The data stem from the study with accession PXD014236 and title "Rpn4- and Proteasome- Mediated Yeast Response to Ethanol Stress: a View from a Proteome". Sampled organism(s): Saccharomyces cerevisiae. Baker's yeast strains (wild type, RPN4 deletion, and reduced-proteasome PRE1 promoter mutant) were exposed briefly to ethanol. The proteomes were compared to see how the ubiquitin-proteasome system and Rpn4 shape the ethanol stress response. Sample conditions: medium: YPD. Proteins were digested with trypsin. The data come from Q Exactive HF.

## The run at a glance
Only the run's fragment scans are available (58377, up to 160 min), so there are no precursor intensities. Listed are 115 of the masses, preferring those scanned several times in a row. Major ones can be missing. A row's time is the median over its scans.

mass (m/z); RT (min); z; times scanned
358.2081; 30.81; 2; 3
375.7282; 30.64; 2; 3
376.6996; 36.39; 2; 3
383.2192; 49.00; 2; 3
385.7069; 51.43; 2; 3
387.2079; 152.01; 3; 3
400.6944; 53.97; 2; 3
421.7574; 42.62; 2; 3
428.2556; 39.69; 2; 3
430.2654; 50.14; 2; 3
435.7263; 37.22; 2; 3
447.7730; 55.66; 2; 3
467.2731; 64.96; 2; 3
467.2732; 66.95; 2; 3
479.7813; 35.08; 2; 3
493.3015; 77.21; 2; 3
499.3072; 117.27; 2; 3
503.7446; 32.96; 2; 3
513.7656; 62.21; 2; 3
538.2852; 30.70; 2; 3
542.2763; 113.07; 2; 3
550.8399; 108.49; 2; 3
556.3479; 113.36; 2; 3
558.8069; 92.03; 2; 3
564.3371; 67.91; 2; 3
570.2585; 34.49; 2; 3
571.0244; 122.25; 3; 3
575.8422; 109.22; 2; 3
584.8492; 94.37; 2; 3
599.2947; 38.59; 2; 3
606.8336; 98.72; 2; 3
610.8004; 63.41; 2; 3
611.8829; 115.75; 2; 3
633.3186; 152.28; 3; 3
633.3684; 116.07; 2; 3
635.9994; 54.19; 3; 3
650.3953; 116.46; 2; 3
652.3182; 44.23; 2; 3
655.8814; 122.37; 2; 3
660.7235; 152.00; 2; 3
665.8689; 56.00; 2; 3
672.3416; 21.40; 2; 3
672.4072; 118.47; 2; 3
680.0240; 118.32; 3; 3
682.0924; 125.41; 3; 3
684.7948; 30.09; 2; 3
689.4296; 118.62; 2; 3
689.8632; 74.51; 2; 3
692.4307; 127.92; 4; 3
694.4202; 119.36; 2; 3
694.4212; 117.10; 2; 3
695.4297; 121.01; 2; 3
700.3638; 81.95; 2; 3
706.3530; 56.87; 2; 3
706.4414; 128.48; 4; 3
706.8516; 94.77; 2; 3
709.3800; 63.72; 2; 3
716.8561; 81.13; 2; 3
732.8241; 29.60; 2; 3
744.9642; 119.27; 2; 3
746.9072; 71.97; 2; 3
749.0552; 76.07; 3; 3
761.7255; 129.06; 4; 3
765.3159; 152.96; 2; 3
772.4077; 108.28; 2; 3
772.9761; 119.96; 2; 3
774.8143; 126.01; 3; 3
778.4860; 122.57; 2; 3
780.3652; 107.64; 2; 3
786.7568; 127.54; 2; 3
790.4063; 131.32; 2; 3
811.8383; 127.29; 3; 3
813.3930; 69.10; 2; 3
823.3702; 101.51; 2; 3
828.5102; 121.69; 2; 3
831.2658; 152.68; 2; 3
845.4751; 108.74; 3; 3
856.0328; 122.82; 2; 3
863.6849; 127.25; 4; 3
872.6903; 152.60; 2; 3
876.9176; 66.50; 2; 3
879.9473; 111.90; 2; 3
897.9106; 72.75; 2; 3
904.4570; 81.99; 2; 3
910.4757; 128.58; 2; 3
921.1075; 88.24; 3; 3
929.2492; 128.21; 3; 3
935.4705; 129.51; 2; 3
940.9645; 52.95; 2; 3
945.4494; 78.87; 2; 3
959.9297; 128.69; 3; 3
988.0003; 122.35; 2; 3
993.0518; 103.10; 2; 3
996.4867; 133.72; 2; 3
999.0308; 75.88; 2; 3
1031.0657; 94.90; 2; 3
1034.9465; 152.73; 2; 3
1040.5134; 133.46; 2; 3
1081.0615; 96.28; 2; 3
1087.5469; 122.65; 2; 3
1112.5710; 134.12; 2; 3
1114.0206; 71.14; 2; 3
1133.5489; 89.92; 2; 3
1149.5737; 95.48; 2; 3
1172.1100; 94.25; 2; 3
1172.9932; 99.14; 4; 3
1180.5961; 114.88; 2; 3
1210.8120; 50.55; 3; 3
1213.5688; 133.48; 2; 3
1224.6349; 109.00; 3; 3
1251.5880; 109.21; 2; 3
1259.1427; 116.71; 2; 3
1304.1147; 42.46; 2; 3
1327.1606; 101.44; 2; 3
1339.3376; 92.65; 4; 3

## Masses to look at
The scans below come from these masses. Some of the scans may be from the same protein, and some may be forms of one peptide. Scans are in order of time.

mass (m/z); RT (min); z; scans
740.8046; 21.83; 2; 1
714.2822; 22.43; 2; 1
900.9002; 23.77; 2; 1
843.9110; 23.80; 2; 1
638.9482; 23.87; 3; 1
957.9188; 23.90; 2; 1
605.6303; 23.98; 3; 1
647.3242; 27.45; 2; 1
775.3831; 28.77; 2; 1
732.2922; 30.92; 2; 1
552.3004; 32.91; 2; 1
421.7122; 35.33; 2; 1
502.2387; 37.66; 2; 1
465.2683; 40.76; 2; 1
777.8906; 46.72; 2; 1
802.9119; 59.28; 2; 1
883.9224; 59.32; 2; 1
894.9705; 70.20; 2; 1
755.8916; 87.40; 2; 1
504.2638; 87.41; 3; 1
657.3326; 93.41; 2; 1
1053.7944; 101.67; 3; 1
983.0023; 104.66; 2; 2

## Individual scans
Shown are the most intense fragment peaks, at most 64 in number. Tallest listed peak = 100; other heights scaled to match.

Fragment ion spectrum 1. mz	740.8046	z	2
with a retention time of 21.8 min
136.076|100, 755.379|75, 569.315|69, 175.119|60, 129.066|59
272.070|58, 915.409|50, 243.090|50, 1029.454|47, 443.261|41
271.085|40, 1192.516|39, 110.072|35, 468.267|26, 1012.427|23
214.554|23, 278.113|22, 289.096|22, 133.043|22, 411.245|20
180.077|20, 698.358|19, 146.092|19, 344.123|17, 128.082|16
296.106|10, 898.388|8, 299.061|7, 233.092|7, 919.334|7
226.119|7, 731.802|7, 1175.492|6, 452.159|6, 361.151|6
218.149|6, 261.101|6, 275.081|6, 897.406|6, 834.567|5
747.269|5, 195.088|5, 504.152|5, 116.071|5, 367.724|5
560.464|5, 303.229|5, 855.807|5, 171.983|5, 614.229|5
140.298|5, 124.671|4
First choice: QC(+57.02)YNC(+57.02)GETGHVR
Assignment confidence: confident
Protein: Zinc finger protein GIS2 (GIS2, P53849)
Annotation:
y1 +R 175.119
y3 +HV 411.245
y4 +G 468.267
y5 +T 569.315
y6 +E 698.358
y7 +G 755.379
y8 +C(+57.02) 915.409
y9 +N 1029.454
y10 +Y 1192.516
b2 +QC(+57.02) 289.096
b3 +Y 452.159
y8-18 897.406
y8-17 898.388
y9-17 1012.427
y10-17 1175.492
b2-18 271.085
b2-17 272.070
a2 261.101
prec-18^2 731.802
int(GH) 195.088
int(NC(+57.02)) 275.081
int(YN) 278.113
immonium H 110.072
immonium C(cam) 133.043
immonium Y 136.076

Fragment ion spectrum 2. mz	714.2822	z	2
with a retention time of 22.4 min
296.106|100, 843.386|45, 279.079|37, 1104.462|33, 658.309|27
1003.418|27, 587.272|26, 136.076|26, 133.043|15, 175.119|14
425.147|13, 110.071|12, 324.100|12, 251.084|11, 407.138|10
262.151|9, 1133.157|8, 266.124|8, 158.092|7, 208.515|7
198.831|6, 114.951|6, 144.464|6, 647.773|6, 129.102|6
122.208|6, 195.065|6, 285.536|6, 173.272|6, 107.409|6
First choice: C(+57.02)YTC(+57.02)GQAGHMSR
Assignment confidence: confident
Protein: Zinc finger protein GIS2 (GIS2, P53849)
Annotation:
y1 +R 175.119
y2 +S 262.151
y5 +GHM 587.272
y6 +A 658.309
y8 +GQ 843.386
y9 +C(+57.02) 1003.418
y10 +T 1104.462
b2 +C(+57.02)Y 324.100
b3 +T 425.147
y1-17 158.092
b3-18 407.138
a1 133.043
a2 296.106
int(AGH) 266.124
immonium H 110.071
immonium Y 136.076

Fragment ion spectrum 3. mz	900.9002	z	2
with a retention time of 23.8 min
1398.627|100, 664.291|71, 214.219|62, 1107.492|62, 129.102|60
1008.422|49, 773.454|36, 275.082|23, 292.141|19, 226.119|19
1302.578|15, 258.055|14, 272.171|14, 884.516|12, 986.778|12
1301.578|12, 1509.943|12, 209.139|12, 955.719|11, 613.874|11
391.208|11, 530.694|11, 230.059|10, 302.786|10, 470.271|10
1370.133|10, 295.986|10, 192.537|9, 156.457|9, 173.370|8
First choice: C(+57.02)NKPGHVQTDC(+57.02)TMPR
Assignment confidence: confident
Protein: Zinc finger protein GIS2 (GIS2, P53849)
Annotation:
y2 +PR 272.171
y5 +C(+57.02)TM 664.291
y8 +QTD 1008.422
y9 +V 1107.492
y11 +GH 1301.578
y12 +P 1398.627
b2 +C(+57.02)N 275.082
b2-17 258.055
int(PGH) 292.141
int(PGHV) 391.208
y11 iso1 1302.578

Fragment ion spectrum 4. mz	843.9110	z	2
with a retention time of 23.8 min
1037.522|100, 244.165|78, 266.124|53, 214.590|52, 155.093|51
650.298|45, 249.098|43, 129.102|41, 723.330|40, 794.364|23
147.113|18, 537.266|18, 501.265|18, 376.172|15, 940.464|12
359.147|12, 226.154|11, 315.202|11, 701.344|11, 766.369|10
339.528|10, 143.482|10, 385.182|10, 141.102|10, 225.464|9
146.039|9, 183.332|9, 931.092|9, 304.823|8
First choice: HQQQQPPAAAEGEAPK
Assignment confidence: confident
Protein: Protein BMH1 (BMH1, P29311)
Annotation:
y1 +K 147.113
y2 +P 244.165
y3 +A 315.202
y5 +GE 501.265
y7 +AE 701.344
y10 +PAA 940.464
y11 +P 1037.522
b2 +HQ 266.124
b5 +QQQ 650.298
y1-18 129.102
y2-18 226.154
y15-18^2 766.369
b2-17 249.098
b3-18 376.172
int(QQQ) 385.182
int(PPAAAE) 537.266

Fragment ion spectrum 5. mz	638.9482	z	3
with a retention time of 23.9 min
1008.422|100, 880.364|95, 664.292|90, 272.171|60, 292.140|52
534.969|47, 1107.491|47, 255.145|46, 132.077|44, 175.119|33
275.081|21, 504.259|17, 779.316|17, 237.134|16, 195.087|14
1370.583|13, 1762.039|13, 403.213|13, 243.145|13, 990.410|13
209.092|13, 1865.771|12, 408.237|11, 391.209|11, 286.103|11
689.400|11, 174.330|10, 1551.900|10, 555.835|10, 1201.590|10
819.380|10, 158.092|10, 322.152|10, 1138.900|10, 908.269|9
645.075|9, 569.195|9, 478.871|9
Against scan 3, this peptide measures about 114.04 Da heavier. Recurring here: that scan's y2, y5, y8 and y9.
First choice: NC(+57.02)NKPGHVQTDC(+57.02)TMPR
Assignment confidence: confident
Protein: Zinc finger protein GIS2 (GIS2, P53849)
Annotation:
y1 +R 175.119
y2 +P 272.171
y3 +M 403.213
y4 +T 504.259
y5 +C(+57.02) 664.292
y6 +D 779.316
y7 +T 880.364
y8 +Q 1008.422
y9 +V 1107.491
b2 +NC(+57.02) 275.081
y1-17 158.092
y2-17 255.145
y8-18 990.410
int(GH) 195.087
int(HV) 237.134
int(NK) 243.145
int(PGH) 292.140
int(PGHV) 391.209

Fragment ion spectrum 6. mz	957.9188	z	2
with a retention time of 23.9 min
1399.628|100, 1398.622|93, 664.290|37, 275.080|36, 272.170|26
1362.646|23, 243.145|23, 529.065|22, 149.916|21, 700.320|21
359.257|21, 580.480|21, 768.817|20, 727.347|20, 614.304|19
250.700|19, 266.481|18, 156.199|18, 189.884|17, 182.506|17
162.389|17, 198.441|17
The same neutral mass as scan 5, at another charge and at about the same time. The peaks in common include scan 5's b2, y2 and y5.
First choice: NC(+57.02)NKPGHVQTDC(+57.02)TMPR
Assignment confidence: probable
Protein: Zinc finger protein GIS2 (GIS2, P53849)
Annotation:
y2 +PR 272.170
y5 +C(+57.02)TM 664.290
y12 1398.622
b2 +NC(+57.02) 275.080
y12 iso1 1399.628

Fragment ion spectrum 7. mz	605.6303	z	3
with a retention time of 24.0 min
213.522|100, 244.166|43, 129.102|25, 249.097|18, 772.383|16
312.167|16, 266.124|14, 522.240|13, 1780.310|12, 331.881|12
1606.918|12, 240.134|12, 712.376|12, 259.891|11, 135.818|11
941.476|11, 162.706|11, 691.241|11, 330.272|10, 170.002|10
First choice: QHQQQQPPAAAEGEAPK
Assignment confidence: probable
Protein: Protein BMH1 (BMH1, P29311)
Annotation:
y2 +PK 244.166
y8 772.383
b2 +QH 266.124
b4 +QQ 522.240
y1-18 129.102
b2-17 249.097
int(PAA) 240.134

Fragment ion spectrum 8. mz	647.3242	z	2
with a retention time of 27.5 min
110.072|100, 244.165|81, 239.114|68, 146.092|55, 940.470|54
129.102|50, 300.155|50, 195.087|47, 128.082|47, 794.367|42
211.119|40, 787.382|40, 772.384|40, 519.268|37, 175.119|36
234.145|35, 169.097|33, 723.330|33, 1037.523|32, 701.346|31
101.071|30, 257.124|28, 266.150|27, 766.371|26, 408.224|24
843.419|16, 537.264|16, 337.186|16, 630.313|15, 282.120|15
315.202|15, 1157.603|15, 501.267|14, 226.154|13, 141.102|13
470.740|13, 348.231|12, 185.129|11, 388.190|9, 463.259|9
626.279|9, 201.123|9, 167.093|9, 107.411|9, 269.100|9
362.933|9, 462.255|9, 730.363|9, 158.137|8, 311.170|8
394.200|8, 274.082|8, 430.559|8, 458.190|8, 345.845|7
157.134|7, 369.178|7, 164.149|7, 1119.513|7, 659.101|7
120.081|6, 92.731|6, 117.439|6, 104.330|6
Relative to scan 4, this peptide measures about 393.17 Da lighter. Recurring here: scan 4's y2, y3, y5, y7, y10 and y11. Moved by the same mass: scan 4's b5 to 257.124 (b2 here).
First choice: QQPPAAAEGEAPK
Assignment confidence: confident
Protein: Protein BMH1 (BMH1, P29311)
Annotation:
y2 +PK 244.165
y3 +A 315.202
y5 +GE 501.267
y6 +E 630.313
y7 +A 701.346
y8 +A 772.384
y9 +A 843.419
y10 +P 940.470
y10^2 470.740
y11 +P 1037.523
y11^2 519.268
b2 +QQ 257.124
y1-18 129.102
y2-18 226.154
b2-18 239.114
a1 101.071
int(PPA) 266.150
int(PAAA) 311.170
int(PPAA) 337.186
int(PPAAA) 408.224
int(PPAAAE) 537.264

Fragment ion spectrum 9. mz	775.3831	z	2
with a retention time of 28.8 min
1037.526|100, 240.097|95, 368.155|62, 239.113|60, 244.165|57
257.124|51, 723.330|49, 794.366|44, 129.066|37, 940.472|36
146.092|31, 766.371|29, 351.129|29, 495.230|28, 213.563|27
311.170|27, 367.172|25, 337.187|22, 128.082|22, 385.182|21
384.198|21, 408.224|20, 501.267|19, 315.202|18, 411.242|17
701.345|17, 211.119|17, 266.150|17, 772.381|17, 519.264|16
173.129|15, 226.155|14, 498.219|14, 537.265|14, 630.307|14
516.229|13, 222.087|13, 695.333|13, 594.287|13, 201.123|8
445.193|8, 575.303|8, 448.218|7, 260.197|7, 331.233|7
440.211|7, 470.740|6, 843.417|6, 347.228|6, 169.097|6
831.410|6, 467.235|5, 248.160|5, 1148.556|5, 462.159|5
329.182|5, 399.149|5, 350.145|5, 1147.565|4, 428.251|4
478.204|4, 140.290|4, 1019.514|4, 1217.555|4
Relative to scan 4, this peptide measures about 137.06 Da lighter. The peaks in common include that scan's y2, y3, y5, y7, y10 and y11.
First choice: QQQQPPAAAEGEAPK
Assignment confidence: confident
Protein: Protein BMH1 (BMH1, P29311)
Annotation:
y2 +PK 244.165
y3 +A 315.202
y5 +GE 501.267
y6 +E 630.307
y7 +A 701.345
y8 +A 772.381
y9 +A 843.417
y10 +P 940.472
y10^2 470.740
y11 +P 1037.526
y11^2 519.264
b2 +QQ 257.124
b3 +Q 385.182
y2-18 226.155
y11-18 1019.514
y12-18 1147.565
y12-17 1148.556
b2-18 239.113
b2-17 240.097
b3-18 367.172
b3-17 368.155
b4-18 495.230
b8-18 831.410
b12-18 1217.555
prec-18^2 766.371
int(PA) 169.097
int(PPA) 266.150
int(PAAA) 311.170
int(PPAA) 337.187
int(PPAAA) 408.224
int(PAAAE) 440.211
int(PPAAAE) 537.265

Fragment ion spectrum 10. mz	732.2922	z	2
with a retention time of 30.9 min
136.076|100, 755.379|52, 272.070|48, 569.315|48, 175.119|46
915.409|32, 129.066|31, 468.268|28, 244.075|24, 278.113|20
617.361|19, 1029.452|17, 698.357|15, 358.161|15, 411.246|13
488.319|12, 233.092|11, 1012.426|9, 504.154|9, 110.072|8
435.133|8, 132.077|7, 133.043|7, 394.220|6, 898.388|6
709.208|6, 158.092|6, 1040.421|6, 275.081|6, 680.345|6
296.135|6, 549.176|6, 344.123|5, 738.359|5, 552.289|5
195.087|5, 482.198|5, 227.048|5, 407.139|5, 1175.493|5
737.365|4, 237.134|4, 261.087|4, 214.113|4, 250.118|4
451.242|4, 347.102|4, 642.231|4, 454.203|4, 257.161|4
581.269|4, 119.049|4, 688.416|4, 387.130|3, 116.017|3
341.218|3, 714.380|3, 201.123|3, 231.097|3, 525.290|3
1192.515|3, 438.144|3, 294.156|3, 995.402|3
Against scan 1, this peptide measures about 17.02 Da lighter. The peaks in common include scan 1's y3, y4, y5, y6, y7, y8, y9 and y10. Moved by the same mass: scan 1's b2 to 272.070, b3 to 435.133.
First choice: (-17.03)-QC(+57.02)YNC(+57.02)GETGHVR
Assignment confidence: confident
Protein: Zinc finger protein GIS2 (GIS2, P53849)
Annotation:
y1 +R 175.119
y3 +HV 411.246
y4 +G 468.268
y5 +T 569.315
y6 +E 698.357
y7 +G 755.379
y8 +C(+57.02) 915.409
y9 +N 1029.452
y10 +Y 1192.515
b2 +(-17.03)-QC(+57.02) 272.070
b3 +Y 435.133
b4 +N 549.176
b5 +C(+57.02) 709.208
y1-17 158.092
y2-17 257.161
y3-17 394.220
y4-17 451.242
y5-17 552.289
y6-18 680.345
y7-18 737.365
y7-17 738.359
y8-17 898.388
y9-17 1012.426
y10-17 1175.493
a2 244.075
a3 407.139
int(GH) 195.087
int(ET) 231.097
int(HV) 237.134
int(YN-28) 250.118
int(NC(+57.02)) 275.081
int(YN) 278.113
int(GHV) 294.156
int(TGH) 296.135
int(C(+57.02)GE) 347.102
int(C(+57.02)YN) 438.144
immonium H 110.072
immonium C(cam) 133.043
immonium Y 136.076

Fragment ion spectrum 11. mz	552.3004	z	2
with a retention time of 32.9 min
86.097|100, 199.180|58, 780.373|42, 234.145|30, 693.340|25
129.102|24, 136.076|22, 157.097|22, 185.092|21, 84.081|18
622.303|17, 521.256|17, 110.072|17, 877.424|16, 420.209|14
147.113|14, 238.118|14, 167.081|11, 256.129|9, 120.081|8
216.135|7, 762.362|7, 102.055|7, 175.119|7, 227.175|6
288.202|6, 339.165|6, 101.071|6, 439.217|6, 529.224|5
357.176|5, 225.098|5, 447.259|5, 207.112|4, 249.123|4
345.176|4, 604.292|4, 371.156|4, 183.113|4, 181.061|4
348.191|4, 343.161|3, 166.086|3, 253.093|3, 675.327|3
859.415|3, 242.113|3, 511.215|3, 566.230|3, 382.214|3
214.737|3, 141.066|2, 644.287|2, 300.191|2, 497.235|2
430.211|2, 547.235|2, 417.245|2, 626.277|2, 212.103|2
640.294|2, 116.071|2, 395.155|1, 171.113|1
First choice: LIPSATTGESK
Assignment confidence: confident
Protein: Protein BMH1 (BMH1, P29311) (or a close relative)
Annotation:
y1 +K 147.113
y2 +S 234.145
y4 +GE 420.209
y5 +T 521.256
y6 +T 622.303
y7 +A 693.340
y8 +S 780.373
y9 +P 877.424
y9^2 439.217
b2 +LI 227.175
y1-18 129.102
y2-18 216.135
y3-18 345.176
y6-18 604.292
y7-18 675.327
y8-18 762.362
y9-18 859.415
y9-18^2 430.211
a2 199.180
int(PS-28) 157.097
int(PS-18) 167.081
int(PS) 185.092
int(PSA-18) 238.118
int(PSA) 256.129
int(PSAT) 357.176
immonium K-17 84.081
immonium L/I 86.097
immonium E 102.055

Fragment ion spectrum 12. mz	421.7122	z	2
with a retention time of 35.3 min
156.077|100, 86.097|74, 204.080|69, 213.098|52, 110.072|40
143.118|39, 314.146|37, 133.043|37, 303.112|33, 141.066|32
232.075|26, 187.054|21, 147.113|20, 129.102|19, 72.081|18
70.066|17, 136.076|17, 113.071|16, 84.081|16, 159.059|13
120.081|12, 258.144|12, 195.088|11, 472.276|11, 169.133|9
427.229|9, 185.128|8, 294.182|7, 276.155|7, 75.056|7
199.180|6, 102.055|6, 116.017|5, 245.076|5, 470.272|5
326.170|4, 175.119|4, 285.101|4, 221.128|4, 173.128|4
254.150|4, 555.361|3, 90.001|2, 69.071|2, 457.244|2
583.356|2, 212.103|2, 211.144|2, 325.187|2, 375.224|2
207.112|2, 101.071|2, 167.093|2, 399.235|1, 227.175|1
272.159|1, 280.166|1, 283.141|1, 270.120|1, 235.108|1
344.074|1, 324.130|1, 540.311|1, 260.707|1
First choice: C(+57.02)AALITGH
Assignment confidence: confident
Protein: Adenosine kinase (ADO1, P47143)
Annotation:
y1 +H 156.077
y2 +G 213.098
y3 +T 314.146
y4 +I 427.229
y5 +L 540.311
b2 +C(+57.02)A 232.075
b3 +A 303.112
y2-18 195.088
b3-18 285.101
a1 133.043
a2 204.080
int(AL) 185.128
int(LI-28) 199.180
int(LI) 227.175
int(ITG-18) 254.150
int(ITG) 272.159
immonium L/I 86.097
immonium H 110.072

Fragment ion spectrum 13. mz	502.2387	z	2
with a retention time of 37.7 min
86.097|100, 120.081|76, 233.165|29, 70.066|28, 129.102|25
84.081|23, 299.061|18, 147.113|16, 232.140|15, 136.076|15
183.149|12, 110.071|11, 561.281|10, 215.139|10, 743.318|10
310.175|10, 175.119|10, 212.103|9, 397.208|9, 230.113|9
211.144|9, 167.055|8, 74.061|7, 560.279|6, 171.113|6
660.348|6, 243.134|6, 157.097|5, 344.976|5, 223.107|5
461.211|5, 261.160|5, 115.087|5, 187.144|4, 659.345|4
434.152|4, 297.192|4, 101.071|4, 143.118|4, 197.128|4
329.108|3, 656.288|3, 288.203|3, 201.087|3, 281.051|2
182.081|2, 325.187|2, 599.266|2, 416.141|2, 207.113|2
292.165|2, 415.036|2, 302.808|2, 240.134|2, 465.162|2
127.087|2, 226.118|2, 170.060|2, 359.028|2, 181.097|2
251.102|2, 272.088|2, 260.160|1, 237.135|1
First choice: LFSGSDSYK
Assignment confidence: confident
Protein: Alpha-soluble NSF attachment protein (SEC17, P32602)
Annotation:
y1 +K 147.113
y2 +Y 310.175
y3 +S 397.208
y5 +SD 599.266
y6 +G 656.288
y7 +S 743.318
b2 +LF 261.160
y1-18 129.102
y2-18 292.165
a2 233.165
int(SY-28) 223.107
int(SY) 251.102
immonium K-17 84.081
immonium L/I 86.097
immonium F 120.081
immonium Y 136.076

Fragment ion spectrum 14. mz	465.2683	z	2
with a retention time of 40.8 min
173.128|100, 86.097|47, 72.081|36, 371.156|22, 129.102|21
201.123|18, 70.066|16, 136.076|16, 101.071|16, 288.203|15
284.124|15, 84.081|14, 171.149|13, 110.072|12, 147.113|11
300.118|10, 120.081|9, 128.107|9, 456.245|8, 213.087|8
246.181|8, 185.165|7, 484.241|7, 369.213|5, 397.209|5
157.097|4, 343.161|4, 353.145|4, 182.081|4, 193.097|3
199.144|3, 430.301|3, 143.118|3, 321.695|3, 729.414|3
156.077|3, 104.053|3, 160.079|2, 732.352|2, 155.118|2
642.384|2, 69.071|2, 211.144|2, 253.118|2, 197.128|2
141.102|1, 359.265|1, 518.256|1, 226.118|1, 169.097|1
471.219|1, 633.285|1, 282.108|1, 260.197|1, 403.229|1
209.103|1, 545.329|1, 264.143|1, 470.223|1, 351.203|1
First choice: TVSPDAIVK
Assignment confidence: probable
Protein: Adenosine kinase (ADO1, P47143)
Annotation:
y1 +K 147.113
y2 +V 246.181
y3 +I 359.265
y4 +A 430.301
y5 +D 545.329
y6 +P 642.384
y6^2 321.695
y7 +S 729.414
b2 +TV 201.123
y1-18 129.102
a2 173.128
int(PD) 213.087
int(SPD-18) 282.108
int(PDA) 284.124
int(SPD) 300.118
int(SPDA) 371.156
int(PDAI) 397.209
immonium P 70.066
immonium V 72.081
immonium K-17 84.081
immonium L/I 86.097

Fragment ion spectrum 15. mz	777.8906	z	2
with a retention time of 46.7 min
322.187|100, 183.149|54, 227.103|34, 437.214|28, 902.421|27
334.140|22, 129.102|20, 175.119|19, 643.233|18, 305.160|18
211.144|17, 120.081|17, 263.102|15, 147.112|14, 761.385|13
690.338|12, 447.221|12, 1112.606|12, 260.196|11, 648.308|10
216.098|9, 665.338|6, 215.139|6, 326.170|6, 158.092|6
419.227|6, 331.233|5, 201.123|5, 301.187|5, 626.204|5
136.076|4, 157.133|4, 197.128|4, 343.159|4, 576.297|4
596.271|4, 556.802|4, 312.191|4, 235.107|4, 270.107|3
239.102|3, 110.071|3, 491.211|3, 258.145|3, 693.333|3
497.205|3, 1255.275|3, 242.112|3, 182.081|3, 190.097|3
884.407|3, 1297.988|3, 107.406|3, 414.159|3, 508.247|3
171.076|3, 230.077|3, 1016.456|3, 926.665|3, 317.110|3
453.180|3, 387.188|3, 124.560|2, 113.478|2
First choice: PITGGLNPDNSNDIK
Assignment confidence: confident
Protein: Glycylpeptide N-tetradecanoyltransferase (NMT1, P14743)
Annotation:
y1 +K 147.112
y2 +I 260.196
y5 +SND 576.297
y6 +N 690.338
y8 +PD 902.421
y9 +N 1016.456
b2 +PI 211.144
b3 +T 312.191
y1-18 129.102
y8-18 884.407
a2 183.149
int(TGG) 216.098
int(DNS) 317.110
int(NDI) 343.159
int(PDNS) 414.159
int(PDNSND) 643.233

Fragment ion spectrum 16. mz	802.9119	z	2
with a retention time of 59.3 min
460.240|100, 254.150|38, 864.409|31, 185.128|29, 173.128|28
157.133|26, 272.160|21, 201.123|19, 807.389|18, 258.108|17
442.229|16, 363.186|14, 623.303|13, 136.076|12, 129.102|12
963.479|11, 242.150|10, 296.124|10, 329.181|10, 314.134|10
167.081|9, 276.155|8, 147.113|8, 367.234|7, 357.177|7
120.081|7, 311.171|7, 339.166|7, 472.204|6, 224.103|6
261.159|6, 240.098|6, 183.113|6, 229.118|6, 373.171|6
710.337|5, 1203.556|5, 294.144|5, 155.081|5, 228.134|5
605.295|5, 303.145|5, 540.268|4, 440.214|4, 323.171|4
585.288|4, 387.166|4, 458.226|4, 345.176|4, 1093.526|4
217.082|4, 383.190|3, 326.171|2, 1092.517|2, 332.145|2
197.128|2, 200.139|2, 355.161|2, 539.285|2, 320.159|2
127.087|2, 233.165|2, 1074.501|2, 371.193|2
First choice: ALSIQEVGPSYPSEK
Assignment confidence: confident
Protein: Adenosine kinase (ADO1, P47143)
Annotation:
y1 +K 147.113
y2 +E 276.155
y3 +S 363.186
y4 +P 460.240
y5 +Y 623.303
y6 +S 710.337
y7 +P 807.389
y8 +G 864.409
y9 +V 963.479
y10 +E 1092.517
b2 +AL 185.128
b3 +S 272.160
y1-18 129.102
y3-18 345.176
y4-18 442.229
y5-18 605.295
y10-18 1074.501
y11-17 1203.556
b3-18 254.150
b4-18 367.234
a2 157.133
int(GP-28) 127.087
int(GP) 155.081
int(LS-28) 173.128
int(LS-18) 183.113
int(LS) 201.123
int(SE) 217.082
int(EV) 229.118
int(QE-18) 240.098
int(IQ) 242.150
int(QE) 258.108
int(PSE-18) 296.124
int(SIQ-18) 311.171
int(PSE) 314.134
int(SIQ) 329.181
int(QEV-18) 339.166
int(QEV) 357.177
int(IQE) 371.193
int(EVGP) 383.190
int(SIQE) 458.226
immonium Y 136.076

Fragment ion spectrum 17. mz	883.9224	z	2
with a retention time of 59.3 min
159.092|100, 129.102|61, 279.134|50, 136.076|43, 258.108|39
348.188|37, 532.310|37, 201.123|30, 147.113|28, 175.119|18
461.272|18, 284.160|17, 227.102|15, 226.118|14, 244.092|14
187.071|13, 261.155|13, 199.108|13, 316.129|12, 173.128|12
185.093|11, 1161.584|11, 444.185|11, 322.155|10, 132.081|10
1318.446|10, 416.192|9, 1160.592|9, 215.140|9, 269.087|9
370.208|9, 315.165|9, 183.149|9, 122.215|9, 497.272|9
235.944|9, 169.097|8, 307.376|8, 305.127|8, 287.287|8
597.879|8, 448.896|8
First choice: AGEWYAQDQSVALSNK
Assignment confidence: confident
Protein: Alpha-soluble NSF attachment protein (SEC17, P32602)
Annotation:
y1 +K 147.113
y2 +N 261.155
y3 +S 348.188
y4 +L 461.272
y5 +A 532.310
y11 1160.592
b3 +AGE 258.108
b4 +W 444.185
y1-18 129.102
a4 416.192
int(LS-28) 173.128
int(GE) 187.071
int(LS) 201.123
int(QD) 244.092
int(QSV) 315.165
int(EW) 316.129
immonium Y 136.076
immonium W 159.092

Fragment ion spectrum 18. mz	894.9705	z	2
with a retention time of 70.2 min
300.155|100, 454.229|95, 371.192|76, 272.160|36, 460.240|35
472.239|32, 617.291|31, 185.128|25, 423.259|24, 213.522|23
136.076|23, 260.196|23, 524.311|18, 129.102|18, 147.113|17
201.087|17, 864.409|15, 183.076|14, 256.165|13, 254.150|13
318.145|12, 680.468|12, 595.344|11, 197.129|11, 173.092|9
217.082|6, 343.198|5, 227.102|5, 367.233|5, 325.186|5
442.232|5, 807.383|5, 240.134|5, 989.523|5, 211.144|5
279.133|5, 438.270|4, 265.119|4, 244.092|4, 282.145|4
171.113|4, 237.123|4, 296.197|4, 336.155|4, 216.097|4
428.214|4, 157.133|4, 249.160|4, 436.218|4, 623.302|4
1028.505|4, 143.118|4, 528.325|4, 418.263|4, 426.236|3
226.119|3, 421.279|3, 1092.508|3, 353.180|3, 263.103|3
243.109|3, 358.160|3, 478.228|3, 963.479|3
Against scan 16, this peptide measures about 184.12 Da heavier. The peaks in common include that scan's y1, y4, y5, y7, y8 and y9.
First choice: LAALSIQEVGPSYPSEK
Assignment confidence: probable
Protein: Adenosine kinase (ADO1, P47143)
Annotation:
y1 +K 147.113
y4 +PSE 460.240
y5 +Y 623.302
y7 +PS 807.383
y8 +G 864.409
y9 +V 963.479
b2 +LA 185.128
b3 +A 256.165
y1-18 129.102
y4-18 442.232
b5-18 438.270
a2 157.133
immonium Y 136.076

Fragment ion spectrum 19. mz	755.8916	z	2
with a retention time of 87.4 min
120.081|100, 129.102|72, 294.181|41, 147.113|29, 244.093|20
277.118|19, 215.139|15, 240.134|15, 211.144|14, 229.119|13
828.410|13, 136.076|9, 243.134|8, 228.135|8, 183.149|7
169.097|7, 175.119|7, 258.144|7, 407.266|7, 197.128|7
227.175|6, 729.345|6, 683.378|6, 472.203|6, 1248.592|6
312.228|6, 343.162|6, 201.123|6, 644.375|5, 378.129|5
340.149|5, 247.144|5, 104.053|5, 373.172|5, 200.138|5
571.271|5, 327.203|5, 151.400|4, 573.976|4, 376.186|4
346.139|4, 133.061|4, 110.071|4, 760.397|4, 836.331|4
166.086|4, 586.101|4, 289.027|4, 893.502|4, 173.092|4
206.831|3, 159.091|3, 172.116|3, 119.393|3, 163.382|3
First choice: KEDIDQVFELFK
Assignment confidence: confident
Protein: Glycylpeptide N-tetradecanoyltransferase (NMT1, P14743)
Annotation:
y1 +K 147.113
y2 +F 294.181
y3 +L 407.266
y5 +FE 683.378
b2 +KE 258.144
b3 +D 373.172
b6 +IDQ 729.345
b7 +V 828.410
y1-18 129.102
b2-18 240.134
int(DQV) 343.162
int(VFE) 376.186
int(DIDQ) 472.203
immonium F 120.081

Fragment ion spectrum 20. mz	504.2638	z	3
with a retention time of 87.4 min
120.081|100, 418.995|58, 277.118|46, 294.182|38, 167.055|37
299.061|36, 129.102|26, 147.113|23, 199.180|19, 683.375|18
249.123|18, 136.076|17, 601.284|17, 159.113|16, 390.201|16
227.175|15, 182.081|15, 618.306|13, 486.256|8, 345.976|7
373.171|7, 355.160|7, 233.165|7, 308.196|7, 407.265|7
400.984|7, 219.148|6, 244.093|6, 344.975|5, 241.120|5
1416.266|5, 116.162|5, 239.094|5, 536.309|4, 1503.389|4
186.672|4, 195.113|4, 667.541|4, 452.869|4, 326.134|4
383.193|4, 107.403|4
The same neutral mass as scan 19, at another charge and at about the same time. Recurring here: that scan's b3, y1, y2, y3 and y5.
First choice: KEDIDQVFELFK
Assignment confidence: confident
Protein: Glycylpeptide N-tetradecanoyltransferase (NMT1, P14743)
Annotation:
y1 +K 147.113
y2 +F 294.182
y3 +L 407.265
y4 +E 536.309
y5 +F 683.375
b3 +KED 373.171
b4 +I 486.256
b5 +D 601.284
y1-18 129.102
b2-17 241.120
b3-18 355.160
int(FEL) 390.201
immonium F 120.081

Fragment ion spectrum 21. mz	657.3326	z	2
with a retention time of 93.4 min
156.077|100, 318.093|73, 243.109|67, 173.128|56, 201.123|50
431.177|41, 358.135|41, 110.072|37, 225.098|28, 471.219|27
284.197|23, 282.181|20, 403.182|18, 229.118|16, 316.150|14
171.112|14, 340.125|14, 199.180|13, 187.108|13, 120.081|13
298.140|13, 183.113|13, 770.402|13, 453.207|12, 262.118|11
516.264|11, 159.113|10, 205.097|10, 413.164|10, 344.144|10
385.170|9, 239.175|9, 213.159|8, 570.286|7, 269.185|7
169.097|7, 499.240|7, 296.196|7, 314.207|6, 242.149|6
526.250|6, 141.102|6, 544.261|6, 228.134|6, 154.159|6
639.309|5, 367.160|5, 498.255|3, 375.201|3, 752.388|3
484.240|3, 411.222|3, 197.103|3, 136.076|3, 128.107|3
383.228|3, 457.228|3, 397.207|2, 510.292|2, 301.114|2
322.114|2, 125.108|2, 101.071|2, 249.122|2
First choice: ISDDILSVLDSH
Assignment confidence: confident
Protein: Protein BMH1 (BMH1, P29311) (or a close relative)
Annotation:
y1 +H 156.077
y2 +S 243.109
y3 +D 358.135
y4 +L 471.219
y5 +V 570.286
y7 +LS 770.402
b2 +IS 201.123
b3 +D 316.150
b4 +D 431.177
b5 +I 544.261
y2-18 225.098
y3-18 340.125
y4-18 453.207
y6-18 639.309
y7-18 752.388
b2-18 183.113
b3-18 298.140
b4-18 413.164
b5-18 526.250
a2 173.128
a4 403.182
a5 516.264
int(SV-28) 159.113
int(SV-18) 169.097
int(SV) 187.108
int(VL) 213.159
int(DI) 229.118
int(ILS-18) 296.196
int(ILS) 314.207
int(SDD) 318.093
int(DDI) 344.144
int(DDIL) 457.228
immonium H 110.072

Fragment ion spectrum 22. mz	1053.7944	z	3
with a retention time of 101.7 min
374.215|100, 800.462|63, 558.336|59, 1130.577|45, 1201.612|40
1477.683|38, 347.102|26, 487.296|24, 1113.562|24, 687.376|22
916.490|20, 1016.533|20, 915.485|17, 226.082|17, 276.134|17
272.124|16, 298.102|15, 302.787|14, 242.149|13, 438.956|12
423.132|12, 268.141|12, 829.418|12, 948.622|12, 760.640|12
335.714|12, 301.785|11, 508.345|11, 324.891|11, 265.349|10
First choice: ANESEAEAFC(+57.02)DAFQLDC(+57.02)ANTDLEAIAQR
Assignment confidence: probable
Protein: Adenosine kinase (ADO1, P47143)
Annotation:
y3 +AQR 374.215
y4 +I 487.296
y5 +A 558.336
y6 +E 687.376
y7 +L 800.462
y8 +D 915.485
y9 +T 1016.533
y10 +N 1130.577
y11 +A 1201.612
b3-17 298.102
int(QL) 242.149
int(AEA) 272.124
int(FQ) 276.134
int(C(+57.02)DA) 347.102
int(FC(+57.02)D) 423.132

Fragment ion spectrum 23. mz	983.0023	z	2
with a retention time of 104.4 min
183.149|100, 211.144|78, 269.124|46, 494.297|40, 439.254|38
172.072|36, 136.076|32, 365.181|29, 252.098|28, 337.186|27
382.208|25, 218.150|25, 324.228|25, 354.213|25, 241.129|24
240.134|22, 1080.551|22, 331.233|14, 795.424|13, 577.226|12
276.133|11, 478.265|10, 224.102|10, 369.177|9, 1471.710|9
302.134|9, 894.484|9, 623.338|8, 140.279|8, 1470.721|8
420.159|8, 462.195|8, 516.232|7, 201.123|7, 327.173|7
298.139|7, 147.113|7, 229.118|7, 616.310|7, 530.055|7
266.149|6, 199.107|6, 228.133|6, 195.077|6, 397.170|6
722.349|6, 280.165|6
First choice: GNPLLDFQADVTAEYLAK
Assignment confidence: confident
Protein: Adenosine kinase (ADO1, P47143)
Annotation:
y1 +K 147.113
y2 +A 218.150
y3 +L 331.233
y4 +Y 494.297
y5 +E 623.338
y7 +TA 795.424
y8 +V 894.484
y10 +AD 1080.551
y13 +DFQ 1470.721
b2 +GN 172.072
b3 +P 269.124
b4 +L 382.208
b14 1471.710
y2-17 201.123
b3-17 252.098
b4-17 365.181
b5-17 478.265
a3 241.129
a4 354.213
int(PL-28) 183.149
int(PL) 211.144
int(LD) 229.118
int(FQ) 276.133
int(TAE) 302.134
int(PLL) 324.228
int(PLLD) 439.254
int(DFQA) 462.195
immonium Y 136.076

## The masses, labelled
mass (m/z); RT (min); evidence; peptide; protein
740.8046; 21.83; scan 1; QC(+57.02)YNC(+57.02)GETGHVR; GIS2
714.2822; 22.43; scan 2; C(+57.02)YTC(+57.02)GQAGHMSR; GIS2
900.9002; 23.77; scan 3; C(+57.02)NKPGHVQTDC(+57.02)TMPR; GIS2
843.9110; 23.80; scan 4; HQQQQPPAAAEGEAPK; BMH1
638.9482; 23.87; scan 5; NC(+57.02)NKPGHVQTDC(+57.02)TMPR; GIS2
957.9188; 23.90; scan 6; NC(+57.02)NKPGHVQTDC(+57.02)TMPR; GIS2
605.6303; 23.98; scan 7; QHQQQQPPAAAEGEAPK; BMH1
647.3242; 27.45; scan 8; QQPPAAAEGEAPK; BMH1
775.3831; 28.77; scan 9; QQQQPPAAAEGEAPK; BMH1
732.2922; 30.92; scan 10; (-17.03)-QC(+57.02)YNC(+57.02)GETGHVR; GIS2
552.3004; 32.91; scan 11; LIPSATTGESK; BMH1 (or a close relative)
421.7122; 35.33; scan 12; C(+57.02)AALITGH; ADO1
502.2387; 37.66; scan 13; LFSGSDSYK; SEC17
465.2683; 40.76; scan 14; TVSPDAIVK; ADO1
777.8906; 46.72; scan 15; PITGGLNPDNSNDIK; NMT1
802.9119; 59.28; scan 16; ALSIQEVGPSYPSEK; ADO1
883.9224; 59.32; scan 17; AGEWYAQDQSVALSNK; SEC17
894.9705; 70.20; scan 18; LAALSIQEVGPSYPSEK; ADO1
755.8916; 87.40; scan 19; KEDIDQVFELFK; NMT1
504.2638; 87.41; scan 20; KEDIDQVFELFK; NMT1
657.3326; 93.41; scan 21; ISDDILSVLDSH; BMH1 (or a close relative)
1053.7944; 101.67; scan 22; ANESEAEAFC(+57.02)DAFQLDC(+57.02)ANTDLEAIAQR; ADO1
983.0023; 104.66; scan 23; GNPLLDFQADVTAEYLAK; ADO1

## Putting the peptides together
- Scans 1, 2, 3, 5, 6 and 10: 4 peptides of Zinc finger protein GIS2 (GIS2, P53849). These scans cover residues 27-42, 48-59 and 118-129 of its 153 residues.
- Scans 4, 7, 8, 9, 11 and 21: 6 peptides of Protein BMH1 (BMH1, P29311). These scans cover residues 98-120 and 251-267 of its 267 residues. 2 of the peptides could also come from a close relative.
- Scans 12, 14, 16, 18, 22 and 23: 6 peptides of Adenosine kinase (ADO1, P47143). These scans cover residues 9-26, 121-128, 168-176, 217-244 and 319-335 of its 340 residues.
- Scans 13 and 17: 2 peptides of Alpha-soluble NSF attachment protein (SEC17, P32602). These scans cover residues 24-32 and 144-159 of its 292 residues.
- Scans 15, 19 and 20: 2 peptides of Glycylpeptide N-tetradecanoyltransferase (NMT1, P14743). These scans cover residues 266-277 and 431-445 of its 455 residues.